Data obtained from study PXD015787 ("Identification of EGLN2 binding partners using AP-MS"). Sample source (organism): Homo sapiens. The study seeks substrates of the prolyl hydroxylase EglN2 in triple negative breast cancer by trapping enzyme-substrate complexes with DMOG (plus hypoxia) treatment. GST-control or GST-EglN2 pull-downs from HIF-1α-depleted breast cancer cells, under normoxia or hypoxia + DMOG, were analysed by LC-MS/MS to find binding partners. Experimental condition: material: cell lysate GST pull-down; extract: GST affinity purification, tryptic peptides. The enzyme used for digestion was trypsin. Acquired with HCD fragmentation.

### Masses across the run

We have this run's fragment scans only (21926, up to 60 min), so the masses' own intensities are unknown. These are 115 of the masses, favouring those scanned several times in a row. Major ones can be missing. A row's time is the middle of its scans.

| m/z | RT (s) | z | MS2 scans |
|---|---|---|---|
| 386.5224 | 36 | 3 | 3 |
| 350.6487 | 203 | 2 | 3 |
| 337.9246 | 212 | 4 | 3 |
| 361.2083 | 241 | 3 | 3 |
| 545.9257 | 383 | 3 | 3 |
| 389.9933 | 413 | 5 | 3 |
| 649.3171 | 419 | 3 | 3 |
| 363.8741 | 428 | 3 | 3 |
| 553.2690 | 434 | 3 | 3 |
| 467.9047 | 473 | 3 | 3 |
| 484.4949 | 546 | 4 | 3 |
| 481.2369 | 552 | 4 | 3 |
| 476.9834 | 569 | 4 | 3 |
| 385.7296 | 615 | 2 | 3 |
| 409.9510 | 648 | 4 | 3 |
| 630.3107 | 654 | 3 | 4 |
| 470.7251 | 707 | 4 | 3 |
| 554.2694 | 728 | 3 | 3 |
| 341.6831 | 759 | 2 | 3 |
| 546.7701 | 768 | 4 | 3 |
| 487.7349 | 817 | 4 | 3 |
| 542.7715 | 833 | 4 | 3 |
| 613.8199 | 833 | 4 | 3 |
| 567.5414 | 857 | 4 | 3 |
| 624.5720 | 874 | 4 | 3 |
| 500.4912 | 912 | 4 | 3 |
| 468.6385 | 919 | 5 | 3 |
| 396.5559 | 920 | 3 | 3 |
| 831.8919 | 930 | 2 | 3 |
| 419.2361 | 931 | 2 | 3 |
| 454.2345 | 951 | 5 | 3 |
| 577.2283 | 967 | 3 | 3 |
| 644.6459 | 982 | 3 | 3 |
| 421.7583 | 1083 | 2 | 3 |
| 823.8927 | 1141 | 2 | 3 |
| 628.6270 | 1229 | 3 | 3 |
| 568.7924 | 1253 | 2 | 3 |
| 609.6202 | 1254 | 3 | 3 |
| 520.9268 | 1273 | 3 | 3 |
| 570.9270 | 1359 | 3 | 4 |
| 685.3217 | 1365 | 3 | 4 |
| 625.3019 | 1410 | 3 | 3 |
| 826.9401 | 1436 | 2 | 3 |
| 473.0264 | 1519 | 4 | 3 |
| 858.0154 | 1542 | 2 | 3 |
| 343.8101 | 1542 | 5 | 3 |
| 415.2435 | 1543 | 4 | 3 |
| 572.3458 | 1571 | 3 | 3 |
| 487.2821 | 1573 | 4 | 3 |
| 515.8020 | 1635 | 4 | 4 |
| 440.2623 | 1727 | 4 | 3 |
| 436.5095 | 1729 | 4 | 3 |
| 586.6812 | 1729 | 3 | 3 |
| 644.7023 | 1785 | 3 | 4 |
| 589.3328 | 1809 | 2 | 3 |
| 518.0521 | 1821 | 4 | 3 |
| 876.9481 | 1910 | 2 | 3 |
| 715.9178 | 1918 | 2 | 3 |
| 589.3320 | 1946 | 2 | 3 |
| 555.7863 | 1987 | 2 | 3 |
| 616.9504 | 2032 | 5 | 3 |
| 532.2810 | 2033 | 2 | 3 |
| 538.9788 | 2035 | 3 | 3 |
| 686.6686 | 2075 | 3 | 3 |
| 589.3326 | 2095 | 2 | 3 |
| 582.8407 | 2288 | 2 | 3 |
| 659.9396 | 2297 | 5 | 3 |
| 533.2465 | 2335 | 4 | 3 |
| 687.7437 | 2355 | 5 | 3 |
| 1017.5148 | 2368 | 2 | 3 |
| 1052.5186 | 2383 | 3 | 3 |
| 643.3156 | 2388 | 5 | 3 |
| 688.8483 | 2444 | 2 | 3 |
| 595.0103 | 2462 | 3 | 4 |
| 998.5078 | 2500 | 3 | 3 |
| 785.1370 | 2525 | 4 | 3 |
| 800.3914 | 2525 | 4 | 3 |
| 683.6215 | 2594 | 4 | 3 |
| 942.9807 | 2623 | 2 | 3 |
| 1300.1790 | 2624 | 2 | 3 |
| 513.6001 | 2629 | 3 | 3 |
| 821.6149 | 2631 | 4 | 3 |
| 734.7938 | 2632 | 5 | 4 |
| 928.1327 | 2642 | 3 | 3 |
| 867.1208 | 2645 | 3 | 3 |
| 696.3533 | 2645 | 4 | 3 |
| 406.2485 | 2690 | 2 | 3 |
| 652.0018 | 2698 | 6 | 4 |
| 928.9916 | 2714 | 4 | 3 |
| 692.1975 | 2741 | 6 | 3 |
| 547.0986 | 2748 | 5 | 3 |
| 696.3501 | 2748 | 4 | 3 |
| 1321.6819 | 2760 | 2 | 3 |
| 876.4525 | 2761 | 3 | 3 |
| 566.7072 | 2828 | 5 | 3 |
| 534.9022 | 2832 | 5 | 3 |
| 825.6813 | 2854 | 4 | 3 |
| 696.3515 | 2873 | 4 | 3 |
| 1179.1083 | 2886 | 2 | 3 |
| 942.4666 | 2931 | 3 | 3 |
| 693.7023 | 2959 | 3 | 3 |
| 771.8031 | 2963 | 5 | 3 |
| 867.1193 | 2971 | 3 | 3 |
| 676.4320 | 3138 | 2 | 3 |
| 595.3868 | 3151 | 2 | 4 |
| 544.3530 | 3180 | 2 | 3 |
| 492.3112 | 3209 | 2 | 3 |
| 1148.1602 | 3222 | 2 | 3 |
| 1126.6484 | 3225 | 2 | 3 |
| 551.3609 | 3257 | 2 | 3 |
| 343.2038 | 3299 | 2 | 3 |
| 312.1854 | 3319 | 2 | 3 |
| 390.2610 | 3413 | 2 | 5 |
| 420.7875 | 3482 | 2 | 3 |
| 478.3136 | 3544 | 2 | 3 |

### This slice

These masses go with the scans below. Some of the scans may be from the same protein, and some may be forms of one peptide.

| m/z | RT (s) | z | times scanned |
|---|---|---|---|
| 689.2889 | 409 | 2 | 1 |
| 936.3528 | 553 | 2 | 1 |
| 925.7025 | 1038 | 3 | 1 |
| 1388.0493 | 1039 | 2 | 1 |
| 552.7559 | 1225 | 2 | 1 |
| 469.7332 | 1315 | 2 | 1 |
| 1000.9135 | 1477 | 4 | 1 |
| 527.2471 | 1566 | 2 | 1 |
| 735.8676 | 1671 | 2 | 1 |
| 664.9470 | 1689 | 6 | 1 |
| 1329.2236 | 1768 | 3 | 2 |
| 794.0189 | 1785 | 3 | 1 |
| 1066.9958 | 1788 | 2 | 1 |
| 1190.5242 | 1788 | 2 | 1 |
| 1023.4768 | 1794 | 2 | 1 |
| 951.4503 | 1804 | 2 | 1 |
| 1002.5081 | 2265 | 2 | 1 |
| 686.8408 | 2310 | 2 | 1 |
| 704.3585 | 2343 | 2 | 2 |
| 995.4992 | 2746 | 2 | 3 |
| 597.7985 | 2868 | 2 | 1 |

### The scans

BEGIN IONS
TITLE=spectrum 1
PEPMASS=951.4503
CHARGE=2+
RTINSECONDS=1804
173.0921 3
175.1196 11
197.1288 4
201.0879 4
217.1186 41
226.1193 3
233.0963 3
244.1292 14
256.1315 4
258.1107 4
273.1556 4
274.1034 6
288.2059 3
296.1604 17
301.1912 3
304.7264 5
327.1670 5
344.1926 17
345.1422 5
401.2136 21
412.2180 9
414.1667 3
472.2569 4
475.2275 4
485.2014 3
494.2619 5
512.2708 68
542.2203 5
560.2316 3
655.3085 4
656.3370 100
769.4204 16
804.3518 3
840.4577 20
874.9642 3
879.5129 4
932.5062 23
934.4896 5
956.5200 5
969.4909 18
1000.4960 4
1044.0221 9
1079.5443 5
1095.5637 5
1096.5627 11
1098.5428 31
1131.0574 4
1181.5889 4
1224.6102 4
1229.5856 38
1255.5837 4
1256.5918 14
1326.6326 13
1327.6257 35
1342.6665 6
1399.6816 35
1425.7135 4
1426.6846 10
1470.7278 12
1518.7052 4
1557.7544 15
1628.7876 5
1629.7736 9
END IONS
Marked peaks: {"y1 +R": 175.1196, "y3 +PE": 401.2136, "y4 +A": 472.2569, "y6 +PS": 656.3370, "y7 +L": 769.4204, "y8 +A": 840.4577, "y9 +E": 969.4909, "y10 +E": 1098.5428, "y11 +M": 1229.5856, "y12 +L": 1342.6665, "y13 +G": 1399.6816, "y14 +A": 1470.7278, "y15 +S": 1557.7544, "y16 +A": 1628.7876, "b3 +SGE": 274.1034, "b4 +A": 345.1422, "b7 +SAG": 560.2316, "b9 +LM": 804.3518, "b5-H2O": 414.1667, "b6-H2O": 485.2014, "b7-H2O": 542.2203, "b8-H2O": 655.3085, "int EA-CO": 173.0921, "int EA": 201.0879, "int PSA": 256.1315, "int GEA": 258.1107}
Potential peptides:
1. SGEASAGLMEEALPSAPER | almost certain, 99%

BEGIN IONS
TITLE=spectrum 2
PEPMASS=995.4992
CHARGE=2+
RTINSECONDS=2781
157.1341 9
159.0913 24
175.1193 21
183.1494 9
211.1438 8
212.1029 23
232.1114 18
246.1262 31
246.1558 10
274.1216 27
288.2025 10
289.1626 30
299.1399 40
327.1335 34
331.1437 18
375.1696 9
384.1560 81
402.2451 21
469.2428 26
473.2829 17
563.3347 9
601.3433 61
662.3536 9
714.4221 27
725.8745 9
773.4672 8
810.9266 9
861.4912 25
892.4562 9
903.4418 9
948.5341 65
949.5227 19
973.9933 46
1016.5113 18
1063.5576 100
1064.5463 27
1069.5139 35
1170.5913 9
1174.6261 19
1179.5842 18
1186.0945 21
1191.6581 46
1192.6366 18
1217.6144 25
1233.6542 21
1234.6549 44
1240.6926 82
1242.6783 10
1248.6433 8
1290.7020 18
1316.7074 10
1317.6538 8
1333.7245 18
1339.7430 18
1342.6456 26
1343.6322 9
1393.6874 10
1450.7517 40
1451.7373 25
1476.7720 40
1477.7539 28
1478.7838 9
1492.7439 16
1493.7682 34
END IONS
Marked peaks: {"y1 +R": 175.1193, "y3 +GG": 289.1626, "y4 +L": 402.2451, "y5 +A": 473.2829, "y7 +GA": 601.3433, "y8 +L": 714.4221, "y9 +F": 861.4912, "y10 +S": 948.5341, "y11 +D": 1063.5576, "y12 +K[Carbamyl]": 1234.6549, "y13 +V": 1333.7245, "y14 +C[Carbamidomethyl]": 1493.7682, "b2 +YY": 327.1335, "b3 +G": 384.1560, "y12-NH3": 1217.6144, "y13-NH3": 1316.7074, "a2": 299.1399, "int IC[Carbamidomethyl]-CO": 246.1262, "int IC[Carbamidomethyl]": 274.1216, "int GIC[Carbamidomethyl]": 331.1437}
Potential peptides:
1. YYGIC[Carbamidomethyl]VK[Carbamyl]DSFLGAALGGR | highly likely, 90%

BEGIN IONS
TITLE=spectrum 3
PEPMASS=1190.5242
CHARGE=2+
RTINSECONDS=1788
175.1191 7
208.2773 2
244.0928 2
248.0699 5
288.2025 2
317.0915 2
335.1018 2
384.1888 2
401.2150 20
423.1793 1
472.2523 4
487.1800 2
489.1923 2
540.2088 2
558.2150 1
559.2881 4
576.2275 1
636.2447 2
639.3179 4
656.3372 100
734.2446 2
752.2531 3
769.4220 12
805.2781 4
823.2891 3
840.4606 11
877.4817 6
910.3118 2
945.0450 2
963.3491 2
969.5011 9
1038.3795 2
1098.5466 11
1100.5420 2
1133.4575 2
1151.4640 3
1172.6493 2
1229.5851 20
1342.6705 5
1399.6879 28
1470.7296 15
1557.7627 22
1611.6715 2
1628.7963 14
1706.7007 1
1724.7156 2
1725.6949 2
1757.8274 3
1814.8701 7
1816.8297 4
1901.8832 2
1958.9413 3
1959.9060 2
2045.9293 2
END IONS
Relative to scan 1, the neutral mass is about 478.15 Da heavier. Recurring here: scan 1's y9, y10, y11, y12, y13, y14, y15 and y16. Moved by the same mass: that scan's b3 to 752.2531 (b8 here), b4 to 823.2891 (b9 here), b7 to 1038.3795 (b12 here).
Marked peaks: {"y1 +R": 175.1191, "y3 +PE": 401.2150, "y4 +A": 472.2523, "y5 +S": 559.2881, "y6 +P": 656.3372, "y7 +L": 769.4220, "y8 +A": 840.4606, "y9 +E": 969.5011, "y10 +E": 1098.5466, "y11 +M": 1229.5851, "y12 +L": 1342.6705, "y13 +G": 1399.6879, "y14 +A": 1470.7296, "y15 +S": 1557.7627, "y16 +A": 1628.7963, "y17 +E": 1757.8274, "y18 +G": 1814.8701, "y19 +S": 1901.8832, "y21 +SG": 2045.9293, "b2 +SC[Carbamidomethyl]": 248.0699, "b3 +S": 335.1018, "b8": 752.2531, "b9 +A": 823.2891, "b12 +SAG": 1038.3795, "b13 +L": 1151.4640, "b18": 1724.7156, "y3-NH3": 384.1888, "b3-H2O": 317.0915, "b8-H2O": 734.2446, "b9-H2O": 805.2781, "b11-H2O": 963.3491, "b13-H2O": 1133.4575, "b18-H2O": 1706.7007}
Potential peptides:
1. SC[Carbamidomethyl]SSGSGEASAGLMEEALPSAPER | almost certain, 99%

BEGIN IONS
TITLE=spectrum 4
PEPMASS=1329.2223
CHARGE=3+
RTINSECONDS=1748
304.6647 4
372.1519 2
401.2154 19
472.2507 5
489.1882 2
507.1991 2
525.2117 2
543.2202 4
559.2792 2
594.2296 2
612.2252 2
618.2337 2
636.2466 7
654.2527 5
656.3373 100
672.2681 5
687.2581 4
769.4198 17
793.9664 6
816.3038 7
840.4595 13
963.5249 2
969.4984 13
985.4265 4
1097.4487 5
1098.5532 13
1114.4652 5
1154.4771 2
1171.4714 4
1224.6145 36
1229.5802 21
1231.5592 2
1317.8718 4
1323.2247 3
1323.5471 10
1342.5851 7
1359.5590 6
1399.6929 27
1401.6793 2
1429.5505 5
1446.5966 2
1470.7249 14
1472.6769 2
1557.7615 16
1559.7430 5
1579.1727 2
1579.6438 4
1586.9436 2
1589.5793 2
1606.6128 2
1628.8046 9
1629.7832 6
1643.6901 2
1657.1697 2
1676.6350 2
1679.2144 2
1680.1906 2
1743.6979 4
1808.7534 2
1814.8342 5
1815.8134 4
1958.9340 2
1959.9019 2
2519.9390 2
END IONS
Against scan 3, the neutral mass is about 1605.61 Da heavier. Recurring here: scan 3's y9, y10, y11, y13, y14, y15, y16 and y18.
Marked peaks: {"y3 +PER": 401.2154, "y4 +A": 472.2507, "y5 +S": 559.2792, "y6 +P": 656.3373, "y7 +L": 769.4198, "y8 +A": 840.4595, "y9 +E": 969.4984, "y10 +E": 1098.5532, "y11 +M": 1229.5802, "y13 +GL": 1399.6929, "y14 +A": 1470.7249, "y15 +S": 1557.7615, "y16 +A": 1628.8046, "y18 +GE": 1814.8342, "y20 +GS": 1958.9340, "y31(2+)": 1579.1727, "y32(2+) +E": 1643.6901, "y33(2+) +A": 1679.2144, "b3 +QEN": 372.1519, "b8": 985.4265, "b9 +E": 1114.4652, "b12 +GGM": 1359.5590, "b13 +S": 1446.5966, "b14 +C[Carbamidomethyl]": 1606.6128, "b5-NH3": 612.2252, "b9-NH3": 1097.4487, "b10-NH3": 1154.4771, "b13-NH3": 1429.5505, "b14-NH3": 1589.5793, "b15-NH3": 1676.6350, "b32-NH3(2+)": 1657.1697, "parent-H2O(3+)": 1323.2247, "parent-NH3(3+)": 1323.5471}
Potential peptides:
1. QENQEAEREGGMSC[Carbamidomethyl]SC[Carbamidomethyl]SSGSGEASAGLMEEALPSAPER | almost certain, 99%

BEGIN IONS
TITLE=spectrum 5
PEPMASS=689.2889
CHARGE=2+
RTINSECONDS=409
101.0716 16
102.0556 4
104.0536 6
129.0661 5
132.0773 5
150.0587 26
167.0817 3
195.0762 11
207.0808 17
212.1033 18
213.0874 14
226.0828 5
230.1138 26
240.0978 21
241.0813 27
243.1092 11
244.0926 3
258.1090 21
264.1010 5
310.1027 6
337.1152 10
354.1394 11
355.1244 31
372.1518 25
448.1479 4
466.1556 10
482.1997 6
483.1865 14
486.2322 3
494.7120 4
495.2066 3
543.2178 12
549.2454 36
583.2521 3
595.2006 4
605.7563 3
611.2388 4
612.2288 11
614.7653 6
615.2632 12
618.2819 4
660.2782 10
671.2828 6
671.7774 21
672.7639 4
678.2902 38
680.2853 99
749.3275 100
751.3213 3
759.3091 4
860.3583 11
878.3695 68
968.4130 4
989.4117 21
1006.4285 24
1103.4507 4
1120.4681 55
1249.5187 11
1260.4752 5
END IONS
Marked peaks: {"y1 +M": 150.0587, "y2 +G": 207.0808, "y3 +G": 264.1010, "y5 +RE": 549.2454, "y6 +E": 678.2902, "y7 +A": 749.3275, "y8 +E": 878.3695, "y9 +Q": 1006.4285, "y10 +N": 1120.4681, "y11 +E": 1249.5187, "b2 +QE": 258.1090, "b3 +N": 372.1518, "b11(2+)": 614.7653, "y6-H2O": 660.2782, "y8-H2O": 860.3583, "y9-H2O(2+)": 494.7120, "y9-NH3(2+)": 495.2066, "y10-NH3": 1103.4507, "b2-H2O": 240.0978, "b2-NH3": 241.0813, "b3-H2O": 354.1394, "b3-NH3": 355.1244, "b4-H2O": 482.1997, "b4-NH3": 483.1865, "b5-H2O": 611.2388, "b5-NH3": 612.2288, "b8-NH3": 968.4130, "b11-H2O(2+)": 605.7563, "a1": 101.0716, "a2": 230.1138, "parent-H2O(2+)": 680.2853, "int EN-H2O": 226.0828, "int NQ": 243.1092, "int EN": 244.0926, "int EAER": 486.2322, "Imm-E": 102.0556, "Imm-M": 104.0536}
Potential peptides:
1. QENQEAEREGGM | almost certain, 99%

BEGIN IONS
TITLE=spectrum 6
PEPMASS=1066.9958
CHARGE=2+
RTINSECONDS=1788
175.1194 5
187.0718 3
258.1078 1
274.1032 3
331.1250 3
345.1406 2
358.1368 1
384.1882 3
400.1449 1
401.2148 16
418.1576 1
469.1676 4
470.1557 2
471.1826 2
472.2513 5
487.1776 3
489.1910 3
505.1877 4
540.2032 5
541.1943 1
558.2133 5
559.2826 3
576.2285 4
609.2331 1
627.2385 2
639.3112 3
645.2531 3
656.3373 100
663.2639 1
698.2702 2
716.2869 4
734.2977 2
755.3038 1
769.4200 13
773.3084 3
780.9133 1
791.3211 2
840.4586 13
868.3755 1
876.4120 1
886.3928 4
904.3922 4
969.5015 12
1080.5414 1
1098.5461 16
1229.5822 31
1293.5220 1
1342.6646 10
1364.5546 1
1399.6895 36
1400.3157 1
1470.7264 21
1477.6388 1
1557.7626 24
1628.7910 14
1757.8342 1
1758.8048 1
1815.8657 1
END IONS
Compared with scan 1, this peptide measures about 231.09 Da heavier. Shared peaks include scan 1's y9, y10, y11, y12, y13, y14, y15 and y16. Moved by the same mass: scan 1's b3 to 505.1877 (b6 here), b4 to 576.2285 (b7 here), b7 to 791.3211 (b10 here).
Marked peaks: {"y1 +R": 175.1194, "y3 +PE": 401.2148, "y4 +A": 472.2513, "y5 +S": 559.2826, "y6 +P": 656.3373, "y7 +L": 769.4200, "y8 +A": 840.4586, "y9 +E": 969.5015, "y10 +E": 1098.5461, "y11 +M": 1229.5822, "y12 +L": 1342.6646, "y13 +G": 1399.6895, "y14 +A": 1470.7264, "y15 +S": 1557.7626, "y16 +A": 1628.7910, "y17 +E": 1757.8342, "b6": 505.1877, "b7 +A": 576.2285, "b8 +S": 663.2639, "b9 +A": 734.2977, "b10 +G": 791.3211, "b11 +L": 904.3922, "b14 +MEE": 1293.5220, "b15 +A": 1364.5546, "b16 +L": 1477.6388, "y3-NH3": 384.1882, "y6-NH3": 639.3112, "y10-H2O": 1080.5414, "b5-H2O": 358.1368, "b6-H2O": 487.1776, "b7-H2O": 558.2133, "b8-H2O": 645.2531, "b9-H2O": 716.2869, "b10-H2O": 773.3084, "b11-H2O": 886.3928, "a11": 876.4120, "int GE": 187.0718, "int GEA": 258.1078, "int SGE": 274.1032, "int GSGE": 331.1250, "int SGEA": 345.1406}
Potential peptides:
1. SSGSGEASAGLMEEALPSAPER | almost certain, 99%

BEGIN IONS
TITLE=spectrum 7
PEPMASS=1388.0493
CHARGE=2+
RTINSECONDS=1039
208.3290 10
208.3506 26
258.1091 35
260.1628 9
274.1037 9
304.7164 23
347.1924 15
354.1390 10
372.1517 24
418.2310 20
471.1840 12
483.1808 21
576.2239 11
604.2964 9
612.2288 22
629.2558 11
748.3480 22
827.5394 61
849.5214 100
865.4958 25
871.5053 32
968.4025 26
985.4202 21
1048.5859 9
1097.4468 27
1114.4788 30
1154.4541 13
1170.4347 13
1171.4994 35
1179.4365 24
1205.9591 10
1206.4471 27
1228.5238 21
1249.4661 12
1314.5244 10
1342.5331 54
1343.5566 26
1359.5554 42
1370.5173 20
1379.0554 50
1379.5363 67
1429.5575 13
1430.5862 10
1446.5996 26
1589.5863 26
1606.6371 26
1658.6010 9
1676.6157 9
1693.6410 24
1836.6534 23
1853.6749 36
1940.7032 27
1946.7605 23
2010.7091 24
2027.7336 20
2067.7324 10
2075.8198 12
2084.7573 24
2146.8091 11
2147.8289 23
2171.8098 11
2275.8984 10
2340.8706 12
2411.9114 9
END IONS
Relative to scan 4, the neutral mass is about 1210.56 Da lighter. Recurring here: that scan's b3, b8, b9, b12, b13 and b14. Shifted by that mass: that scan's y14 to 260.1628 (y3 here), y15 to 347.1924 (y4 here).
Marked peaks: {"y3 +AGL": 260.1628, "y4 +S": 347.1924, "y5 +A": 418.2310, "y7 +GE": 604.2964, "y9 +GS": 748.3480, "y20": 1946.7605, "y21 +E": 2075.8198, "y22 +A": 2146.8091, "y23 +E": 2275.8984, "b2 +QE": 258.1091, "b3 +N": 372.1517, "b5 +QE": 629.2558, "b8 +AER": 985.4202, "b9 +E": 1114.4788, "b10 +G": 1171.4994, "b11 +G": 1228.5238, "b12 +M": 1359.5554, "b13 +S": 1446.5996, "b14 +C[Carbamidomethyl]": 1606.6371, "b15 +S": 1693.6410, "b16 +C[Carbamidomethyl]": 1853.6749, "b17 +S": 1940.7032, "b18 +S": 2027.7336, "b19 +G": 2084.7573, "b20 +S": 2171.8098, "b22(2+) +GE": 1179.4365, "b3-H2O": 354.1390, "b4-NH3": 483.1808, "b5-NH3": 612.2288, "b8-NH3": 968.4025, "b9-NH3": 1097.4468, "b10-NH3": 1154.4541, "b12-NH3": 1342.5331, "b13-NH3": 1429.5575, "b14-NH3": 1589.5863, "b15-NH3": 1676.6157, "b16-NH3": 1836.6534, "b18-NH3": 2010.7091, "b19-NH3": 2067.7324, "b22-NH3": 2340.8706, "b22-H2O(2+)": 1170.4347, "b23-NH3": 2411.9114, "b23-H2O(2+)": 1205.9591, "b23-NH3(2+)": 1206.4471, "b24-H2O(2+)": 1249.4661, "parent-H2O(2+)": 1379.0554, "parent-NH3(2+)": 1379.5363, "int SGE": 274.1037, "y22 13C": 2147.8289}
Potential peptides:
1. QENQEAEREGGMSC[Carbamidomethyl]SC[Carbamidomethyl]SSGSGEASAGL | almost certain, 99%

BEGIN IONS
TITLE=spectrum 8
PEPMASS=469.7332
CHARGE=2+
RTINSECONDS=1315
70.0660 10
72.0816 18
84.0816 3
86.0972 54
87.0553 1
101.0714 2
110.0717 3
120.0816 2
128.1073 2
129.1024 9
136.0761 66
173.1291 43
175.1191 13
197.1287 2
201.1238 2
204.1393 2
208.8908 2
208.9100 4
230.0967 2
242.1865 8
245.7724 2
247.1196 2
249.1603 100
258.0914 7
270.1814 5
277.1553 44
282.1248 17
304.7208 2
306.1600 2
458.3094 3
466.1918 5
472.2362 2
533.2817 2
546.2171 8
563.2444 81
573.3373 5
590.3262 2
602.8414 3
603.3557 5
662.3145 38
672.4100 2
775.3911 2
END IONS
Marked peaks: {"y1 +R": 175.1191, "y2 +M": 306.1600, "y3 +C[Carbamidomethyl]": 466.1918, "y4 +P": 563.2444, "y4(2+)": 282.1248, "y5 +V": 662.3145, "y6 +I": 775.3911, "b2 +YI": 277.1553, "y4-NH3": 546.2171, "a2": 249.1603, "int VP": 197.1287, "int PC[Carbamidomethyl]-CO": 230.0967, "int PC[Carbamidomethyl]": 258.0914, "Imm-P": 70.0660, "Imm-V": 72.0816, "Imm-L/I": 86.0972, "Imm-Y": 136.0761}
Potential peptides:
1. YIVPC[Carbamidomethyl]MR | almost certain, 99%

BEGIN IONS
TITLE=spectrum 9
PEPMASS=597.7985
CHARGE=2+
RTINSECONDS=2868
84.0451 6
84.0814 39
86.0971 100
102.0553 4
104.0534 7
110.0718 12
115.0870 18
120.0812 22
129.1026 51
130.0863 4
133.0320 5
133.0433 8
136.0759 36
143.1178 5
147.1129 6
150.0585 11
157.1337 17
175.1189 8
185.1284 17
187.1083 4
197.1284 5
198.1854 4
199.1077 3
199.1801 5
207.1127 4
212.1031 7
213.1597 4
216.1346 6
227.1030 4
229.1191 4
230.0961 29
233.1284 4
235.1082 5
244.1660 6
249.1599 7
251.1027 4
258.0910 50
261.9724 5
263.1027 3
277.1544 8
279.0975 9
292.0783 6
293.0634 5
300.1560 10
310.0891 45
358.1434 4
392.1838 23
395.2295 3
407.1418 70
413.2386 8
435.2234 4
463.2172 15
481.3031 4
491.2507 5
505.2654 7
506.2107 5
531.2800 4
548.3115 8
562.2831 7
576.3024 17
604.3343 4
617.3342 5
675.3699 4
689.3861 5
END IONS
Marked peaks: {"y1 +M": 150.0585, "y2 +C[Carbamidomethyl]": 310.0891, "y3 +P": 407.1418, "y4 +V": 506.2107, "b2 +LA": 185.1284, "b4 +LD": 413.2386, "b5 +Y": 576.3024, "b6 +I": 689.3861, "y2-H2O": 292.0783, "b4-H2O": 395.2295, "a2": 157.1337, "a5": 548.3115, "int VP": 197.1284, "int IV": 213.1597, "int LD": 229.1191, "int PC[Carbamidomethyl]-CO": 230.0961, "int YI-CO": 249.1599, "int DY-CO": 251.1027, "int PC[Carbamidomethyl]": 258.0910, "int YI": 277.1544, "int DY": 279.0975, "int ALD": 300.1560, "int LDY": 392.1838, "int ALDY": 463.2172, "int DYIV": 491.2507, "int LDYI": 505.2654, "Imm-L/I": 86.0971, "Imm-M": 104.0534, "Imm-C(cam)": 133.0433, "Imm-Y": 136.0759}
Potential peptides:
1. LALDYIVPC[Carbamidomethyl]M | almost certain, 99%

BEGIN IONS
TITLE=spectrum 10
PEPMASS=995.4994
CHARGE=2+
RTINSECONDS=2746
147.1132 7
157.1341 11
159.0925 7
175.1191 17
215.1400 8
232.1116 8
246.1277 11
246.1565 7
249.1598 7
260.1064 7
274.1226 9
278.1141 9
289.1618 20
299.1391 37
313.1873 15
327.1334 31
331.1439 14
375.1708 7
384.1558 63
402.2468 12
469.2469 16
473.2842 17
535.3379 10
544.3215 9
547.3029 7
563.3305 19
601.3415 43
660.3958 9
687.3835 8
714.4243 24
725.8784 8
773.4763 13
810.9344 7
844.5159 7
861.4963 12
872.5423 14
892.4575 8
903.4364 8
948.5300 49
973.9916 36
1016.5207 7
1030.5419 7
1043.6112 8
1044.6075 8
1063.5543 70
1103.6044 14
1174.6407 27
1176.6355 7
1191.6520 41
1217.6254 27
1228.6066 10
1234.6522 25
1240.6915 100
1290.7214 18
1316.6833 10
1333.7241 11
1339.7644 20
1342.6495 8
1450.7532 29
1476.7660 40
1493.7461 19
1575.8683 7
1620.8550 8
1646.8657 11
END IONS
The same neutral mass and time as scan 2, whose y7, y8, y9, y10, y11, y12, y13 and y14 recur. So it is probably the same peptide, although on its own this scan gives no match.
Marked peaks: -
Potential peptides: no reliable match

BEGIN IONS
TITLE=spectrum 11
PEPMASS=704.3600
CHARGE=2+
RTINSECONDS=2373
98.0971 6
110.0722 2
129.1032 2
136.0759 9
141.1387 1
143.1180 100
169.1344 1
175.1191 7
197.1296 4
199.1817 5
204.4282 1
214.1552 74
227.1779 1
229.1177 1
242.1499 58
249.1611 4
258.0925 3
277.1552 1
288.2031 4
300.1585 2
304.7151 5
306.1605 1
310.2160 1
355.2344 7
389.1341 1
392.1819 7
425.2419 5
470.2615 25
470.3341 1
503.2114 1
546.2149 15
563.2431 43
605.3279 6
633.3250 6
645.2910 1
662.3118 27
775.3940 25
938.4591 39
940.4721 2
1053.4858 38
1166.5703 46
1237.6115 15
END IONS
Relative to scan 8, the neutral mass is about 469.25 Da heavier. The peaks in common include scan 8's y1, y2, y4, y5 and y6.
Marked peaks: {"y1 +R": 175.1191, "y2 +M": 306.1605, "y4 +PC[Carbamidomethyl]": 563.2431, "y5 +V": 662.3118, "y6 +I": 775.3940, "y7 +Y": 938.4591, "y8 +D": 1053.4858, "y9 +L": 1166.5703, "y10 +A": 1237.6115, "b2 +[Carbamidomethyl]-LA": 242.1499, "b3 +L": 355.2344, "b4 +D": 470.2615, "b5 +Y": 633.3250, "y4-NH3": 546.2149, "y5-NH3": 645.2910, "a1": 143.1180, "a2": 214.1552, "a5": 605.3279, "int VP-CO": 169.1344, "int VP": 197.1296, "int LD": 229.1177, "int YI-CO": 249.1611, "int PC[Carbamidomethyl]": 258.0925, "int YI": 277.1552, "int PC[Carbamidomethyl]M": 389.1341, "int LDY": 392.1819, "Imm-Y": 136.0759}
Potential peptides:
1. [Carbamidomethyl]-LALDYIVPC[Carbamidomethyl]MR | highly likely, 85%
2. something unlisted | less likely, 15%

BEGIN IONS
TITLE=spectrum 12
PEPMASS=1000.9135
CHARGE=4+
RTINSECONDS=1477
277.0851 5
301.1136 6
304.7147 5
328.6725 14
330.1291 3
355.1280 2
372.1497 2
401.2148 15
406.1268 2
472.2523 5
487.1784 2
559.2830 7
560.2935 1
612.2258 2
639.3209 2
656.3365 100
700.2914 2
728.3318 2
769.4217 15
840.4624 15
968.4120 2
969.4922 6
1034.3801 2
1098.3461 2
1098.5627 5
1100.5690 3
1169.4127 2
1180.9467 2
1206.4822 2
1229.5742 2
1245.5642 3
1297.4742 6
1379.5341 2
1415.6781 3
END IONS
Compared with scan 4, the neutral mass is about 14.98 Da heavier. Shared peaks include scan 4's y3, y4, y5, y6, y7, y8, y9 and y10.
Marked peaks: {"y3 +PER": 401.2148, "y4 +A": 472.2523, "y5 +S": 559.2830, "y6 +P": 656.3365, "y6(2+)": 328.6725, "y7 +L": 769.4217, "y8 +A": 840.4624, "y9 +E": 969.4922, "y10 +E": 1098.5627, "y11 +M[Oxidation]": 1245.5642, "y13 +GL": 1415.6781, "b3 +[Gln->pyro-Glu]-QEN": 355.1280, "b5 +QE": 612.2258, "b8 +AER": 968.4120, "y6-NH3": 639.3209, "int M[Oxidation]E": 277.0851, "int EAE": 330.1291, "int ENQ": 372.1497, "int M[Oxidation]EE": 406.1268}
Potential peptides:
1. [Gln->pyro-Glu]-QENQEAEREGGM[Oxidation]SC[Carbamidomethyl]SC[Carbamidomethyl]SSGSGEASAGLM[Oxidation]EEALPSAPER | highly likely, 90%

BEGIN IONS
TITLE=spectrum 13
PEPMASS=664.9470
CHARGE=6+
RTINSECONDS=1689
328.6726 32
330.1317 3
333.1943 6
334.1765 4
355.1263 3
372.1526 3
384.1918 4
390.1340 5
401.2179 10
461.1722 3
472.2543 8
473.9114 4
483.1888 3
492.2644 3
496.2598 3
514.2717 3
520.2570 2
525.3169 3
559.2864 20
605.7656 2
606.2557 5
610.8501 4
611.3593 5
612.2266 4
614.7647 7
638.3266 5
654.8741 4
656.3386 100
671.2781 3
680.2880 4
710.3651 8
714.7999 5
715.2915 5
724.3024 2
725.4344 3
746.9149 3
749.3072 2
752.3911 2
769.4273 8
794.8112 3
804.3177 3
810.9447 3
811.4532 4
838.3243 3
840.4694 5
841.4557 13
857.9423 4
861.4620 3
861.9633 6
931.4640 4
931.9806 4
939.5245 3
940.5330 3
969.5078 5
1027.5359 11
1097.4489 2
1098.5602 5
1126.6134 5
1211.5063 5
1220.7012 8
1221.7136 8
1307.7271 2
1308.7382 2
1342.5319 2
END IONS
Compared with scan 12, the neutral mass is about 15.99 Da lighter. Shared peaks include scan 12's y4, y5, y6, y6(2+), y7, y8, y9 and y10.
Marked peaks: {"y3 +PER": 401.2179, "y4 +A": 472.2543, "y5 +S": 559.2864, "y6 +P": 656.3386, "y6(2+)": 328.6726, "y7 +L": 769.4273, "y8 +A": 840.4694, "y9 +E": 969.5078, "y10 +E": 1098.5602, "b3 +[Gln->pyro-Glu]-QEN": 355.1263, "b4 +Q": 483.1888, "b5 +E": 612.2266, "b9": 1097.4489, "b11 +GG": 1211.5063, "b11(2+)": 606.2557, "b12 +M": 1342.5319, "b13(2+) +S": 715.2915, "y3-NH3": 384.1918, "y6-H2O": 638.3266, "y7-NH3": 752.3911, "int EAE": 330.1317, "int ENQ": 372.1526}
Potential peptides:
1. [Gln->pyro-Glu]-QENQEAEREGGMSC[Carbamidomethyl]SC[Carbamidomethyl]SSGSGEASAGLM[Oxidation]EEALPSAPER | highly likely, 85%
2. [Gln->pyro-Glu]-QENQEAEREGGM[Oxidation]SC[Carbamidomethyl]SC[Carbamidomethyl]SSGSGEASAGLMEEALPSAPER | less likely, 5%
Same sequence; the site is what is uncertain.

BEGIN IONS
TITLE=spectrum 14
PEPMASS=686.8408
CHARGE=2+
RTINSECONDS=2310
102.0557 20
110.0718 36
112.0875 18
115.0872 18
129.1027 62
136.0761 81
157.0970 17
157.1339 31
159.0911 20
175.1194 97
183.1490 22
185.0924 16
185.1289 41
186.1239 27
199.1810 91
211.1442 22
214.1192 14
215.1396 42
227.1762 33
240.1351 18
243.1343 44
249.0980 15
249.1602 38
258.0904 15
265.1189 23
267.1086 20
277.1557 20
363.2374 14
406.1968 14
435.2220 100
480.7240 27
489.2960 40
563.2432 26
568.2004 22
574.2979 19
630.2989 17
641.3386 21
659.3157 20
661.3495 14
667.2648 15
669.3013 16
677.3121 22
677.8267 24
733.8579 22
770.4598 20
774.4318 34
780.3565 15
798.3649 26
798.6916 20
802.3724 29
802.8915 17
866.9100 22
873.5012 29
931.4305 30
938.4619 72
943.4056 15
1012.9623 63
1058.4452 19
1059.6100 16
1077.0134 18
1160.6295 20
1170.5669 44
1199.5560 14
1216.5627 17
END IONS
Compared with scan 11, this peptide measures about 35.04 Da lighter. The peaks in common include that scan's y1, y4 and y7. Moved by the same mass: that scan's b4 to 435.2220.
Marked peaks: {"y1 +R": 175.1194, "y4 +PC[Carbamidomethyl]M": 563.2432, "y7 +YIV": 938.4619, "y10(2+) +ALD[Cation:Na]": 630.2989, "b2 +LA": 185.1289, "b4 +LD[Cation:Na]": 435.2220, "y8-NH3": 1058.4452, "a2": 157.1339, "Imm-R-NH3": 112.0875, "Imm-Y": 136.0761}
Potential peptides:
1. LALDYIVPC[Carbamidomethyl]MR plus a sodium ion in place of a proton (+21.982 Da), site not determined | highly likely, 90%

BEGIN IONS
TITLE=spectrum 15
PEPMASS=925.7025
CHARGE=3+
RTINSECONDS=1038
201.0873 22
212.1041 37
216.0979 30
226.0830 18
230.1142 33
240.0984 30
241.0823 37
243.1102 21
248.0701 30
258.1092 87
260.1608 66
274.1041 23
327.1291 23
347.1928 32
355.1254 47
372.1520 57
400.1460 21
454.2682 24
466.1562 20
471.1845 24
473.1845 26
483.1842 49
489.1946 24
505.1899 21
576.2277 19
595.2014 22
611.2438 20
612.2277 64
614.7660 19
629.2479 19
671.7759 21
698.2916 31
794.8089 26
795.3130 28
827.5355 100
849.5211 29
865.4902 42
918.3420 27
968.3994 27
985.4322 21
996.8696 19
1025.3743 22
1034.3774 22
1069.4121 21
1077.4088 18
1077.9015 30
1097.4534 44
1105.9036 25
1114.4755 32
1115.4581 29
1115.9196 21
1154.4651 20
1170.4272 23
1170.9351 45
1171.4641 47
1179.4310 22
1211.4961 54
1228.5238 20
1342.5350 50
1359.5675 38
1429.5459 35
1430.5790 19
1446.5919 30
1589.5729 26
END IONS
The same neutral mass as scan 7, in a different charge state and at about the same time. The peaks in common include scan 7's b8, b9, b11, b12, b13, b22(2+), y3 and y4.
Marked peaks: {"y3 +AGL": 260.1608, "y4 +S": 347.1928, "b2 +QE": 258.1092, "b3 +N": 372.1520, "b5 +QE": 629.2479, "b8 +AER": 985.4322, "b9 +E": 1114.4755, "b11 +GG": 1228.5238, "b11(2+)": 614.7660, "b12 +M": 1359.5675, "b13 +S": 1446.5919, "b22(2+)": 1179.4310, "b2-H2O": 240.0984, "b2-NH3": 241.0823, "b3-NH3": 355.1254, "b4-NH3": 483.1842, "b5-H2O": 611.2438, "b5-NH3": 612.2277, "b8-NH3": 968.3994, "b9-NH3": 1097.4534, "b10-NH3": 1154.4651, "b11-NH3": 1211.4961, "b12-NH3": 1342.5350, "b12-NH3(2+)": 671.7759, "b14-H2O(2+)": 794.8089, "b14-NH3(2+)": 795.3130, "b16-H2O(2+)": 918.3420, "b19-NH3(2+)": 1034.3774, "b20-H2O(2+)": 1077.4088, "b20-NH3(2+)": 1077.9015, "b21-H2O(2+)": 1105.9036, "b22-H2O(2+)": 1170.4272, "b22-NH3(2+)": 1170.9351, "a2": 230.1142, "int EA": 201.0873, "int SAG": 216.0979, "int NQ": 243.1102, "int SC[Carbamidomethyl]": 248.0701, "int SGE": 274.1041}
Potential peptides:
1. QENQEAEREGGMSC[Carbamidomethyl]SC[Carbamidomethyl]SSGSGEASAGL | highly likely, 90%

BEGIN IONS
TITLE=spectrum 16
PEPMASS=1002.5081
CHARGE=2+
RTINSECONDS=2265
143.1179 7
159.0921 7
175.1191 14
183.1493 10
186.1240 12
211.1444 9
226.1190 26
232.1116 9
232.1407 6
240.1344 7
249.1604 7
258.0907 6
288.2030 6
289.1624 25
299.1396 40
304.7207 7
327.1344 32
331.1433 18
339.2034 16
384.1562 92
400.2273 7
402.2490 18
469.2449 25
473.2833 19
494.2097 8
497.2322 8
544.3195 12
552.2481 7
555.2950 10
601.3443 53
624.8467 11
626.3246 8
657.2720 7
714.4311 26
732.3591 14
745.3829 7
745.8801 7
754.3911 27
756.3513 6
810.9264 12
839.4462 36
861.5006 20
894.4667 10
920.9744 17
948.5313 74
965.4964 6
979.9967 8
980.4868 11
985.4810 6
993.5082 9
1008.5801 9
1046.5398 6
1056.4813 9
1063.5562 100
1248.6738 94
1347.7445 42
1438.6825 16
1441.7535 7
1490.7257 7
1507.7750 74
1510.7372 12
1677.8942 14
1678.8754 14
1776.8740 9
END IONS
Relative to scan 2, this peptide measures about 14.02 Da heavier. Recurring here: scan 2's y3, y4, y5, y7, y8, y9, y10 and y11. Moved by the same mass: scan 2's y12 to 1248.6738, y13 to 1347.7445, y14 to 1507.7750.
Marked peaks: {"y1 +R": 175.1191, "y2 +G": 232.1407, "y3 +G": 289.1624, "y4 +L": 402.2490, "y5 +A": 473.2833, "y6 +A": 544.3195, "y7 +G": 601.3443, "y8 +L": 714.4311, "y9 +F": 861.5006, "y10 +S": 948.5313, "y11 +D": 1063.5562, "y12 +K[Carbamidomethyl]": 1248.6738, "y12(2+)": 624.8467, "y13 +V": 1347.7445, "y14 +C[Carbamidomethyl]": 1507.7750, "y14(2+)": 754.3911, "y15(2+) +I": 810.9264, "y16 +G": 1677.8942, "y16(2+)": 839.4462, "y17(2+) +Y": 920.9744, "b2 +YY": 327.1344, "b3 +G": 384.1562, "b5 +IC[Carbamidomethyl]": 657.2720, "b6 +V": 756.3513, "b8 +K[Carbamidomethyl]D": 1056.4813, "y11-NH3": 1046.5398, "y14-H2O(2+)": 745.3829, "y14-NH3(2+)": 745.8801, "a2": 299.1396, "parent-H2O(2+)": 993.5082, "int GIC[Carbamidomethyl]": 331.1433, "int YGIC[Carbamidomethyl]": 494.2097}
Potential peptides:
1. YYGIC[Carbamidomethyl]VK[Carbamidomethyl]DSFLGAALGGR | highly likely, 90%

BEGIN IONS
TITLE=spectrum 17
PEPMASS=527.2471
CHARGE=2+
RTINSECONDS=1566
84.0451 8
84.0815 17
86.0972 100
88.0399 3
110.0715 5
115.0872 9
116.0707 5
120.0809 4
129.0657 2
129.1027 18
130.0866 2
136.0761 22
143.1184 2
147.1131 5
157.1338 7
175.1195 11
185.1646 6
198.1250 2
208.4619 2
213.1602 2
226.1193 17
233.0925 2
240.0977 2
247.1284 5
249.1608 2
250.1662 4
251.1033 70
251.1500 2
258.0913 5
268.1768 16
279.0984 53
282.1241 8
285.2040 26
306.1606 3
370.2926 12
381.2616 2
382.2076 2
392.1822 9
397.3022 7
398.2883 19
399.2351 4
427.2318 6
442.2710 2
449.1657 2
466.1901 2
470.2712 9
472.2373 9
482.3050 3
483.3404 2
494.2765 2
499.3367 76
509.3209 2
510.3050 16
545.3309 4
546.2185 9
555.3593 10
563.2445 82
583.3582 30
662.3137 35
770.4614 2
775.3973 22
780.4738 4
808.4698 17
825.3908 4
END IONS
Compared with scan 8, this peptide measures about 115.03 Da heavier. Recurring here: scan 8's y1, y2, y3, y4, y4(2+), y5 and y6. Shifted by that mass: scan 8's b2 to 392.1822 (b3 here).
Marked peaks: {"y1 +R": 175.1195, "y2 +M": 306.1606, "y3 +C[Carbamidomethyl]": 466.1901, "y4 +P": 563.2445, "y4(2+)": 282.1241, "y5 +V": 662.3137, "y6 +I": 775.3973, "b2 +DY": 279.0984, "b3 +I": 392.1822, "y3-NH3": 449.1657, "y4-NH3": 546.2185, "a1": 88.0399, "a2": 251.1033, "int IV-CO": 185.1646, "int IV": 213.1602, "int PC[Carbamidomethyl]": 258.0913, "Imm-L/I": 86.0972, "Imm-Y": 136.0761}
Potential peptides:
1. DYIVPC[Carbamidomethyl]MR | almost certain, 99%

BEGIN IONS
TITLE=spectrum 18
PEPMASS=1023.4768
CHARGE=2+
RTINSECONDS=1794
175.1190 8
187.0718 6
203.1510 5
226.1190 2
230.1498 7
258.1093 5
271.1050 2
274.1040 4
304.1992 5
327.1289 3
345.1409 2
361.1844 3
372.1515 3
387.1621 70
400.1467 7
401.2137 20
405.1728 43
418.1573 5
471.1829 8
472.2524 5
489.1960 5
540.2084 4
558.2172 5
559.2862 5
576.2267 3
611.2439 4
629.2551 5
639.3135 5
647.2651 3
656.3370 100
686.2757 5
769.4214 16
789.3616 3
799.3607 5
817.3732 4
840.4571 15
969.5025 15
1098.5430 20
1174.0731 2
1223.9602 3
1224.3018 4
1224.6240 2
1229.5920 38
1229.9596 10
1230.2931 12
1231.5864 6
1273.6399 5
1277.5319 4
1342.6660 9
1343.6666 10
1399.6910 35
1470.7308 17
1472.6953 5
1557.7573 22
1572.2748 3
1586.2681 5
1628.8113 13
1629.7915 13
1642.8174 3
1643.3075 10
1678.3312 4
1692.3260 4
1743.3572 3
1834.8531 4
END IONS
Against scan 6, this peptide measures about 87.04 Da lighter. The peaks in common include scan 6's y9, y10, y11, y12, y13, y14, y15 and y16. Moved by the same mass: that scan's b6 to 418.1573 (b5 here), b7 to 489.1960 (b6 here), b8 to 576.2267 (b7 here), b9 to 647.2651 (b8 here), b11 to 817.3732 (b10 here).
Marked peaks: {"y1 +R": 175.1190, "y3 +PE": 401.2137, "y4 +A": 472.2524, "y5 +S": 559.2862, "y6 +P": 656.3370, "y7 +L": 769.4214, "y8 +A": 840.4571, "y9 +E": 969.5025, "y10 +E": 1098.5430, "y11 +M": 1229.5920, "y12 +L": 1342.6660, "y13 +G": 1399.6910, "y14 +A": 1470.7308, "y15 +S": 1557.7573, "y16 +A": 1628.8113, "b5": 418.1573, "b6 +A": 489.1960, "b7 +S": 576.2267, "b8 +A": 647.2651, "b10 +GL": 817.3732, "b14": 1277.5319, "y6-NH3": 639.3135, "b4-H2O": 271.1050, "b5-H2O": 400.1467, "b6-H2O": 471.1829, "b7-H2O": 558.2172, "b8-H2O": 629.2551, "b9-H2O": 686.2757, "b10-H2O": 799.3607, "int GE": 187.0718, "int GEA": 258.1093, "int SGE": 274.1040, "int SGEA": 345.1409, "y12 13C": 1343.6666}
Potential peptides:
1. SGSGEASAGLMEEALPSAPER | almost certain, 99%

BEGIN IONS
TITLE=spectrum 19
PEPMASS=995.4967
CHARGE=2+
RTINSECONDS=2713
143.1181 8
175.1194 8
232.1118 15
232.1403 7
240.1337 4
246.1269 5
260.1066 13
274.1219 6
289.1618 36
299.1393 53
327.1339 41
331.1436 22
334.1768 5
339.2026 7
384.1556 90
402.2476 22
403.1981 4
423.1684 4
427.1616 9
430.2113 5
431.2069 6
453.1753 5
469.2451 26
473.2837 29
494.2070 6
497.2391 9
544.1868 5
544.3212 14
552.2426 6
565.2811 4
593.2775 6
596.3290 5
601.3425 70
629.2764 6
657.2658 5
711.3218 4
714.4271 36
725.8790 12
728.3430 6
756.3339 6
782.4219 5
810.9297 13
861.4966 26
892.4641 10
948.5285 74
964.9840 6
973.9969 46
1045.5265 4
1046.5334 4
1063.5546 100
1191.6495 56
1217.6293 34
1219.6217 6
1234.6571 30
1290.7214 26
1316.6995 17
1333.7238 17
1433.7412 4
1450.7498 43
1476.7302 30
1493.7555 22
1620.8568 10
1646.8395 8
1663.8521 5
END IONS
Same precursor as scan 2. The peaks in common include that scan's y7, y8, y9, y10, y11, y12, y13 and y14.
Marked peaks: {"y1 +R": 175.1194, "y2 +G": 232.1403, "y3 +G": 289.1618, "y4 +L": 402.2476, "y5 +A": 473.2837, "y6 +A": 544.3212, "y7 +G": 601.3425, "y8 +L": 714.4271, "y9 +F": 861.4966, "y10 +S": 948.5285, "y11 +D": 1063.5546, "y12 +K[Carbamyl]": 1234.6571, "y13 +V": 1333.7238, "y14 +C[Carbamidomethyl]": 1493.7555, "y16 +GI": 1663.8521, "b2 +YY": 327.1339, "b3 +G": 384.1556, "b4 +I": 497.2391, "b5 +C[Carbamidomethyl]": 657.2658, "b6 +V": 756.3339, "y11-NH3": 1046.5334, "y12-NH3": 1217.6293, "y13-NH3": 1316.6995, "y14-NH3": 1476.7302, "y16-NH3": 1646.8395, "a2": 299.1393, "a4": 469.2451, "a5": 629.2764, "a6": 728.3430, "int C[Carbamidomethyl]V-CO": 232.1118, "int IC[Carbamidomethyl]-CO": 246.1269, "int C[Carbamidomethyl]V": 260.1066, "int IC[Carbamidomethyl]": 274.1219, "int GIC[Carbamidomethyl]": 331.1436, "int YGI": 334.1768, "int GIC[Carbamidomethyl]V": 430.2113, "int C[Carbamidomethyl]VK[Carbamyl]": 431.2069, "int YGIC[Carbamidomethyl]": 494.2070}
Potential peptides:
1. YYGIC[Carbamidomethyl]VK[Carbamyl]DSFLGAALGGR | highly likely, 90%

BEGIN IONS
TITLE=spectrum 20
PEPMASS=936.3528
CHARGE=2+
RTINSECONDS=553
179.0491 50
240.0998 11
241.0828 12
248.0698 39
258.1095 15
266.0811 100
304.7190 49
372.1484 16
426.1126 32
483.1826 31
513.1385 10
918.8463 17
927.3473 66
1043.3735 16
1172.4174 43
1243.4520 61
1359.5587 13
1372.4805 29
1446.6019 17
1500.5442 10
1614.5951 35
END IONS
Relative to scan 5, this peptide measures about 494.13 Da heavier. Recurring here: scan 5's b2 and b3. Moved by the same mass: that scan's y5 to 1043.3735 (y9 here), y6 to 1172.4174 (y10 here), y7 to 1243.4520 (y11 here), y8 to 1372.4805 (y12 here), y9 to 1500.5442 (y13 here).
Marked peaks: {"y1 +C[Carbamidomethyl]": 179.0491, "y2 +S": 266.0811, "y3 +C[Carbamidomethyl]": 426.1126, "y4 +S": 513.1385, "y9": 1043.3735, "y10 +E": 1172.4174, "y11 +A": 1243.4520, "y12 +E": 1372.4805, "y13 +Q": 1500.5442, "y14 +N": 1614.5951, "b2 +QE": 258.1095, "b3 +N": 372.1484, "b12": 1359.5587, "b13 +S": 1446.6019, "y2-H2O": 248.0698, "b2-H2O": 240.0998, "b2-NH3": 241.0828, "b4-NH3": 483.1826, "parent-H2O(2+)": 927.3473}
Potential peptides:
1. QENQEAEREGGMSC[Carbamidomethyl]SC[Carbamidomethyl] | almost certain, 99%

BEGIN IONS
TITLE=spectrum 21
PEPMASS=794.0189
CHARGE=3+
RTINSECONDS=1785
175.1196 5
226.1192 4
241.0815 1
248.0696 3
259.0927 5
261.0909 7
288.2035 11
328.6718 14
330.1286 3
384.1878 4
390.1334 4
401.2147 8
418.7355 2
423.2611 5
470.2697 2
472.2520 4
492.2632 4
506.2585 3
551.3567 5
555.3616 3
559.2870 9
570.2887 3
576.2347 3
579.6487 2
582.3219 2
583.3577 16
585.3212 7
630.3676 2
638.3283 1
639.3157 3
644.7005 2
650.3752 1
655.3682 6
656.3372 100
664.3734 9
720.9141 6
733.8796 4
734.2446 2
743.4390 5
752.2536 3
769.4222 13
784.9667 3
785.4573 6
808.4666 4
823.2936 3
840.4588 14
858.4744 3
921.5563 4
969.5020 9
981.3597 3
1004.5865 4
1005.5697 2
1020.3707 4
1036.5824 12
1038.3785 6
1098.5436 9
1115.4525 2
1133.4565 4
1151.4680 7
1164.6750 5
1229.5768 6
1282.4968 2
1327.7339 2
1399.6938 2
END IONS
Same neutral mass as scan 3, in a different charge state and at about the same time. Shared peaks include scan 3's y5, y6, y7, y8, y9, y10, y11 and y13.
Marked peaks: {"y1 +R": 175.1196, "y3 +PE": 401.2147, "y4 +A": 472.2520, "y5 +S": 559.2870, "y6 +P": 656.3372, "y6(2+)": 328.6718, "y7 +L": 769.4222, "y8 +A": 840.4588, "y9 +E": 969.5020, "y10 +E": 1098.5436, "y11 +M": 1229.5768, "y13 +GL": 1399.6938, "b2 +SC[Carbamidomethyl]": 248.0696, "b8": 752.2536, "b9 +A": 823.2936, "b11 +SA": 981.3597, "b12 +G": 1038.3785, "b13 +L": 1151.4680, "b14 +M": 1282.4968, "y3-NH3": 384.1878, "y6-H2O": 638.3283, "y6-NH3": 639.3157, "b8-H2O": 734.2446, "b12-H2O": 1020.3707, "b13-H2O": 1133.4565, "int EE-H2O": 241.0815, "int EE": 259.0927, "int ME": 261.0909, "int EEA": 330.1286, "int MEE": 390.1334}
Potential peptides:
1. SC[Carbamidomethyl]SSGSGEASAGLMEEALPSAPER | almost certain, 99%

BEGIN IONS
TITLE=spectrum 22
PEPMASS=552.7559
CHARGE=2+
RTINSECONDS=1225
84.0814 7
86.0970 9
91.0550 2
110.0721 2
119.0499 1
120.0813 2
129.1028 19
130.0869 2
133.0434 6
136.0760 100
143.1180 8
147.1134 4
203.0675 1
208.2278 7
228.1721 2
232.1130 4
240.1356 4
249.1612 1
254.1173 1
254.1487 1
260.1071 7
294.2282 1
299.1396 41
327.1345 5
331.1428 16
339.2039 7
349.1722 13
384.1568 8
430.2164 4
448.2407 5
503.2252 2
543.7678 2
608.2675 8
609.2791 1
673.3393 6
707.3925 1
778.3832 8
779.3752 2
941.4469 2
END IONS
Against scan 16, this peptide measures about 899.50 Da lighter. Shared peaks include that scan's b2 and b3. Shifted by that mass: scan 16's y12 to 349.1722 (y3 here), y13 to 448.2407 (y4 here), y14 to 608.2675 (y5 here), y16 to 778.3832 (y7 here).
Marked peaks: {"y3 +KDS": 349.1722, "y4 +V": 448.2407, "y5 +C[Carbamidomethyl]": 608.2675, "y7 +GI": 778.3832, "y8 +Y": 941.4469, "b2 +YY": 327.1345, "b3 +G": 384.1568, "y2-H2O": 203.0675, "a2": 299.1396, "int VK": 228.1721, "int C[Carbamidomethyl]V-CO": 232.1130, "int C[Carbamidomethyl]V": 260.1071, "int GIC[Carbamidomethyl]": 331.1428, "int C[Carbamidomethyl]VKD": 503.2252, "Imm-K-NH3": 84.0814, "Imm-L/I": 86.0970, "Imm-C(cam)": 133.0434, "Imm-Y": 136.0760}
Potential peptides:
1. YYGIC[Carbamidomethyl]VKDS | almost certain, 99%

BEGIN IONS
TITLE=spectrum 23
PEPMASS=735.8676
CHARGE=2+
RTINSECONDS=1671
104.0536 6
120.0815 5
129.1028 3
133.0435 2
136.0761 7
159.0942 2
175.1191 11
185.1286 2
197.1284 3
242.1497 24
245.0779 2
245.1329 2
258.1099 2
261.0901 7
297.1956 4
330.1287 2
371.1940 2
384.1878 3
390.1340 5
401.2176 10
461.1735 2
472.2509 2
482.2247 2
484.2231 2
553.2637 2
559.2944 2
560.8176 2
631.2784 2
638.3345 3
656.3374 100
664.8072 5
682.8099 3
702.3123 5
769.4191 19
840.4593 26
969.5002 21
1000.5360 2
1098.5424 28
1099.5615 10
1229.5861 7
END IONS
Relative to scan 1, the neutral mass is about 431.17 Da lighter. The peaks in common include that scan's y3, y4, y6, y7, y8, y9, y10 and y11.
Marked peaks: {"y1 +R": 175.1191, "y3 +PE": 401.2176, "y4 +A": 472.2509, "y6 +PS": 656.3374, "y7 +L": 769.4191, "y8 +A": 840.4593, "y9 +E": 969.5002, "y10 +E": 1098.5424, "y11 +M": 1229.5861, "b3 +AGL": 242.1497, "b6 +MEE": 631.2784, "b7 +A": 702.3123, "y3-NH3": 384.1878, "b5-H2O": 484.2231, "int AL": 185.1286, "int LM": 245.1329, "int ME": 261.0901, "int EEA": 330.1287, "int MEE": 390.1340, "int MEEA": 461.1735, "int PSAPE": 482.2247, "Imm-M": 104.0536}
Potential peptides:
1. AGLMEEALPSAPER | almost certain, 99%

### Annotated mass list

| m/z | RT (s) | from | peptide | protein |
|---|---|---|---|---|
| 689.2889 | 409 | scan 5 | QENQEAEREGGM | EGLN2 |
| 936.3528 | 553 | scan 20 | QENQEAEREGGMSC[Carbamidomethyl]SC[Carbamidomethyl] | EGLN2 |
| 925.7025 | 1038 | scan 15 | QENQEAEREGGMSC[Carbamidomethyl]SC[Carbamidomethyl]SSGSGEASAGL | EGLN2 |
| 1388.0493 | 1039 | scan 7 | QENQEAEREGGMSC[Carbamidomethyl]SC[Carbamidomethyl]SSGSGEASAGL | EGLN2 |
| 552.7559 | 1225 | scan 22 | YYGIC[Carbamidomethyl]VKDS | EGLN2 |
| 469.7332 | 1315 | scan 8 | YIVPC[Carbamidomethyl]MR | EGLN2 |
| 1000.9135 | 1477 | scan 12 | [Gln->pyro-Glu]-QENQEAEREGGM[Oxidation]SC[Carbamidomethyl]SC[Carbamidomethyl]SSGSGEASAGLM[Oxidation]EEALPSAPER | EGLN2 |
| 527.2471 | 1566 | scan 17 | DYIVPC[Carbamidomethyl]MR | EGLN2 |
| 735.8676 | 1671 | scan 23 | AGLMEEALPSAPER | EGLN2 |
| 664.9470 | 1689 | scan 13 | [Gln->pyro-Glu]-QENQEAEREGGMSC[Carbamidomethyl]SC[Carbamidomethyl]SSGSGEASAGLM[Oxidation]EEALPSAPER (site uncertain) | EGLN2 |
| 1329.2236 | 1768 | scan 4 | QENQEAEREGGMSC[Carbamidomethyl]SC[Carbamidomethyl]SSGSGEASAGLMEEALPSAPER | EGLN2 |
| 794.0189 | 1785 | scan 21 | SC[Carbamidomethyl]SSGSGEASAGLMEEALPSAPER | EGLN2 |
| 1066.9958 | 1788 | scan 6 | SSGSGEASAGLMEEALPSAPER | EGLN2 |
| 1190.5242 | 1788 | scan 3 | SC[Carbamidomethyl]SSGSGEASAGLMEEALPSAPER | EGLN2 |
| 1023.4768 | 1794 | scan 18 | SGSGEASAGLMEEALPSAPER | EGLN2 |
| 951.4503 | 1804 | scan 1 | SGEASAGLMEEALPSAPER | EGLN2 |
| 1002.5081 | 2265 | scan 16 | YYGIC[Carbamidomethyl]VK[Carbamidomethyl]DSFLGAALGGR | EGLN2 |
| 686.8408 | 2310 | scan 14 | LALDYIVPC[Carbamidomethyl]MR plus a sodium ion in place of a proton (+21.982 Da), site not determined | EGLN2 |
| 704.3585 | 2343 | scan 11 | [Carbamidomethyl]-LALDYIVPC[Carbamidomethyl]MR | EGLN2 |
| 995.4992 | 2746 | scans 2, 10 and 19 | YYGIC[Carbamidomethyl]VK[Carbamyl]DSFLGAALGGR | EGLN2 |
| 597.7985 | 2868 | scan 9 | LALDYIVPC[Carbamidomethyl]M | EGLN2 |

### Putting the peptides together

- Scans 1, 2, 3, 4, 5, 6, 7, 8, 9, 11, 12, 13, 14, 15, 16, 17, 18, 19, 20, 21, 22 and 23: 15 peptides of Prolyl hydroxylase EGLN2 (EGLN2, Q96KS0). These scans cover residues 139-205 of its 407 residues.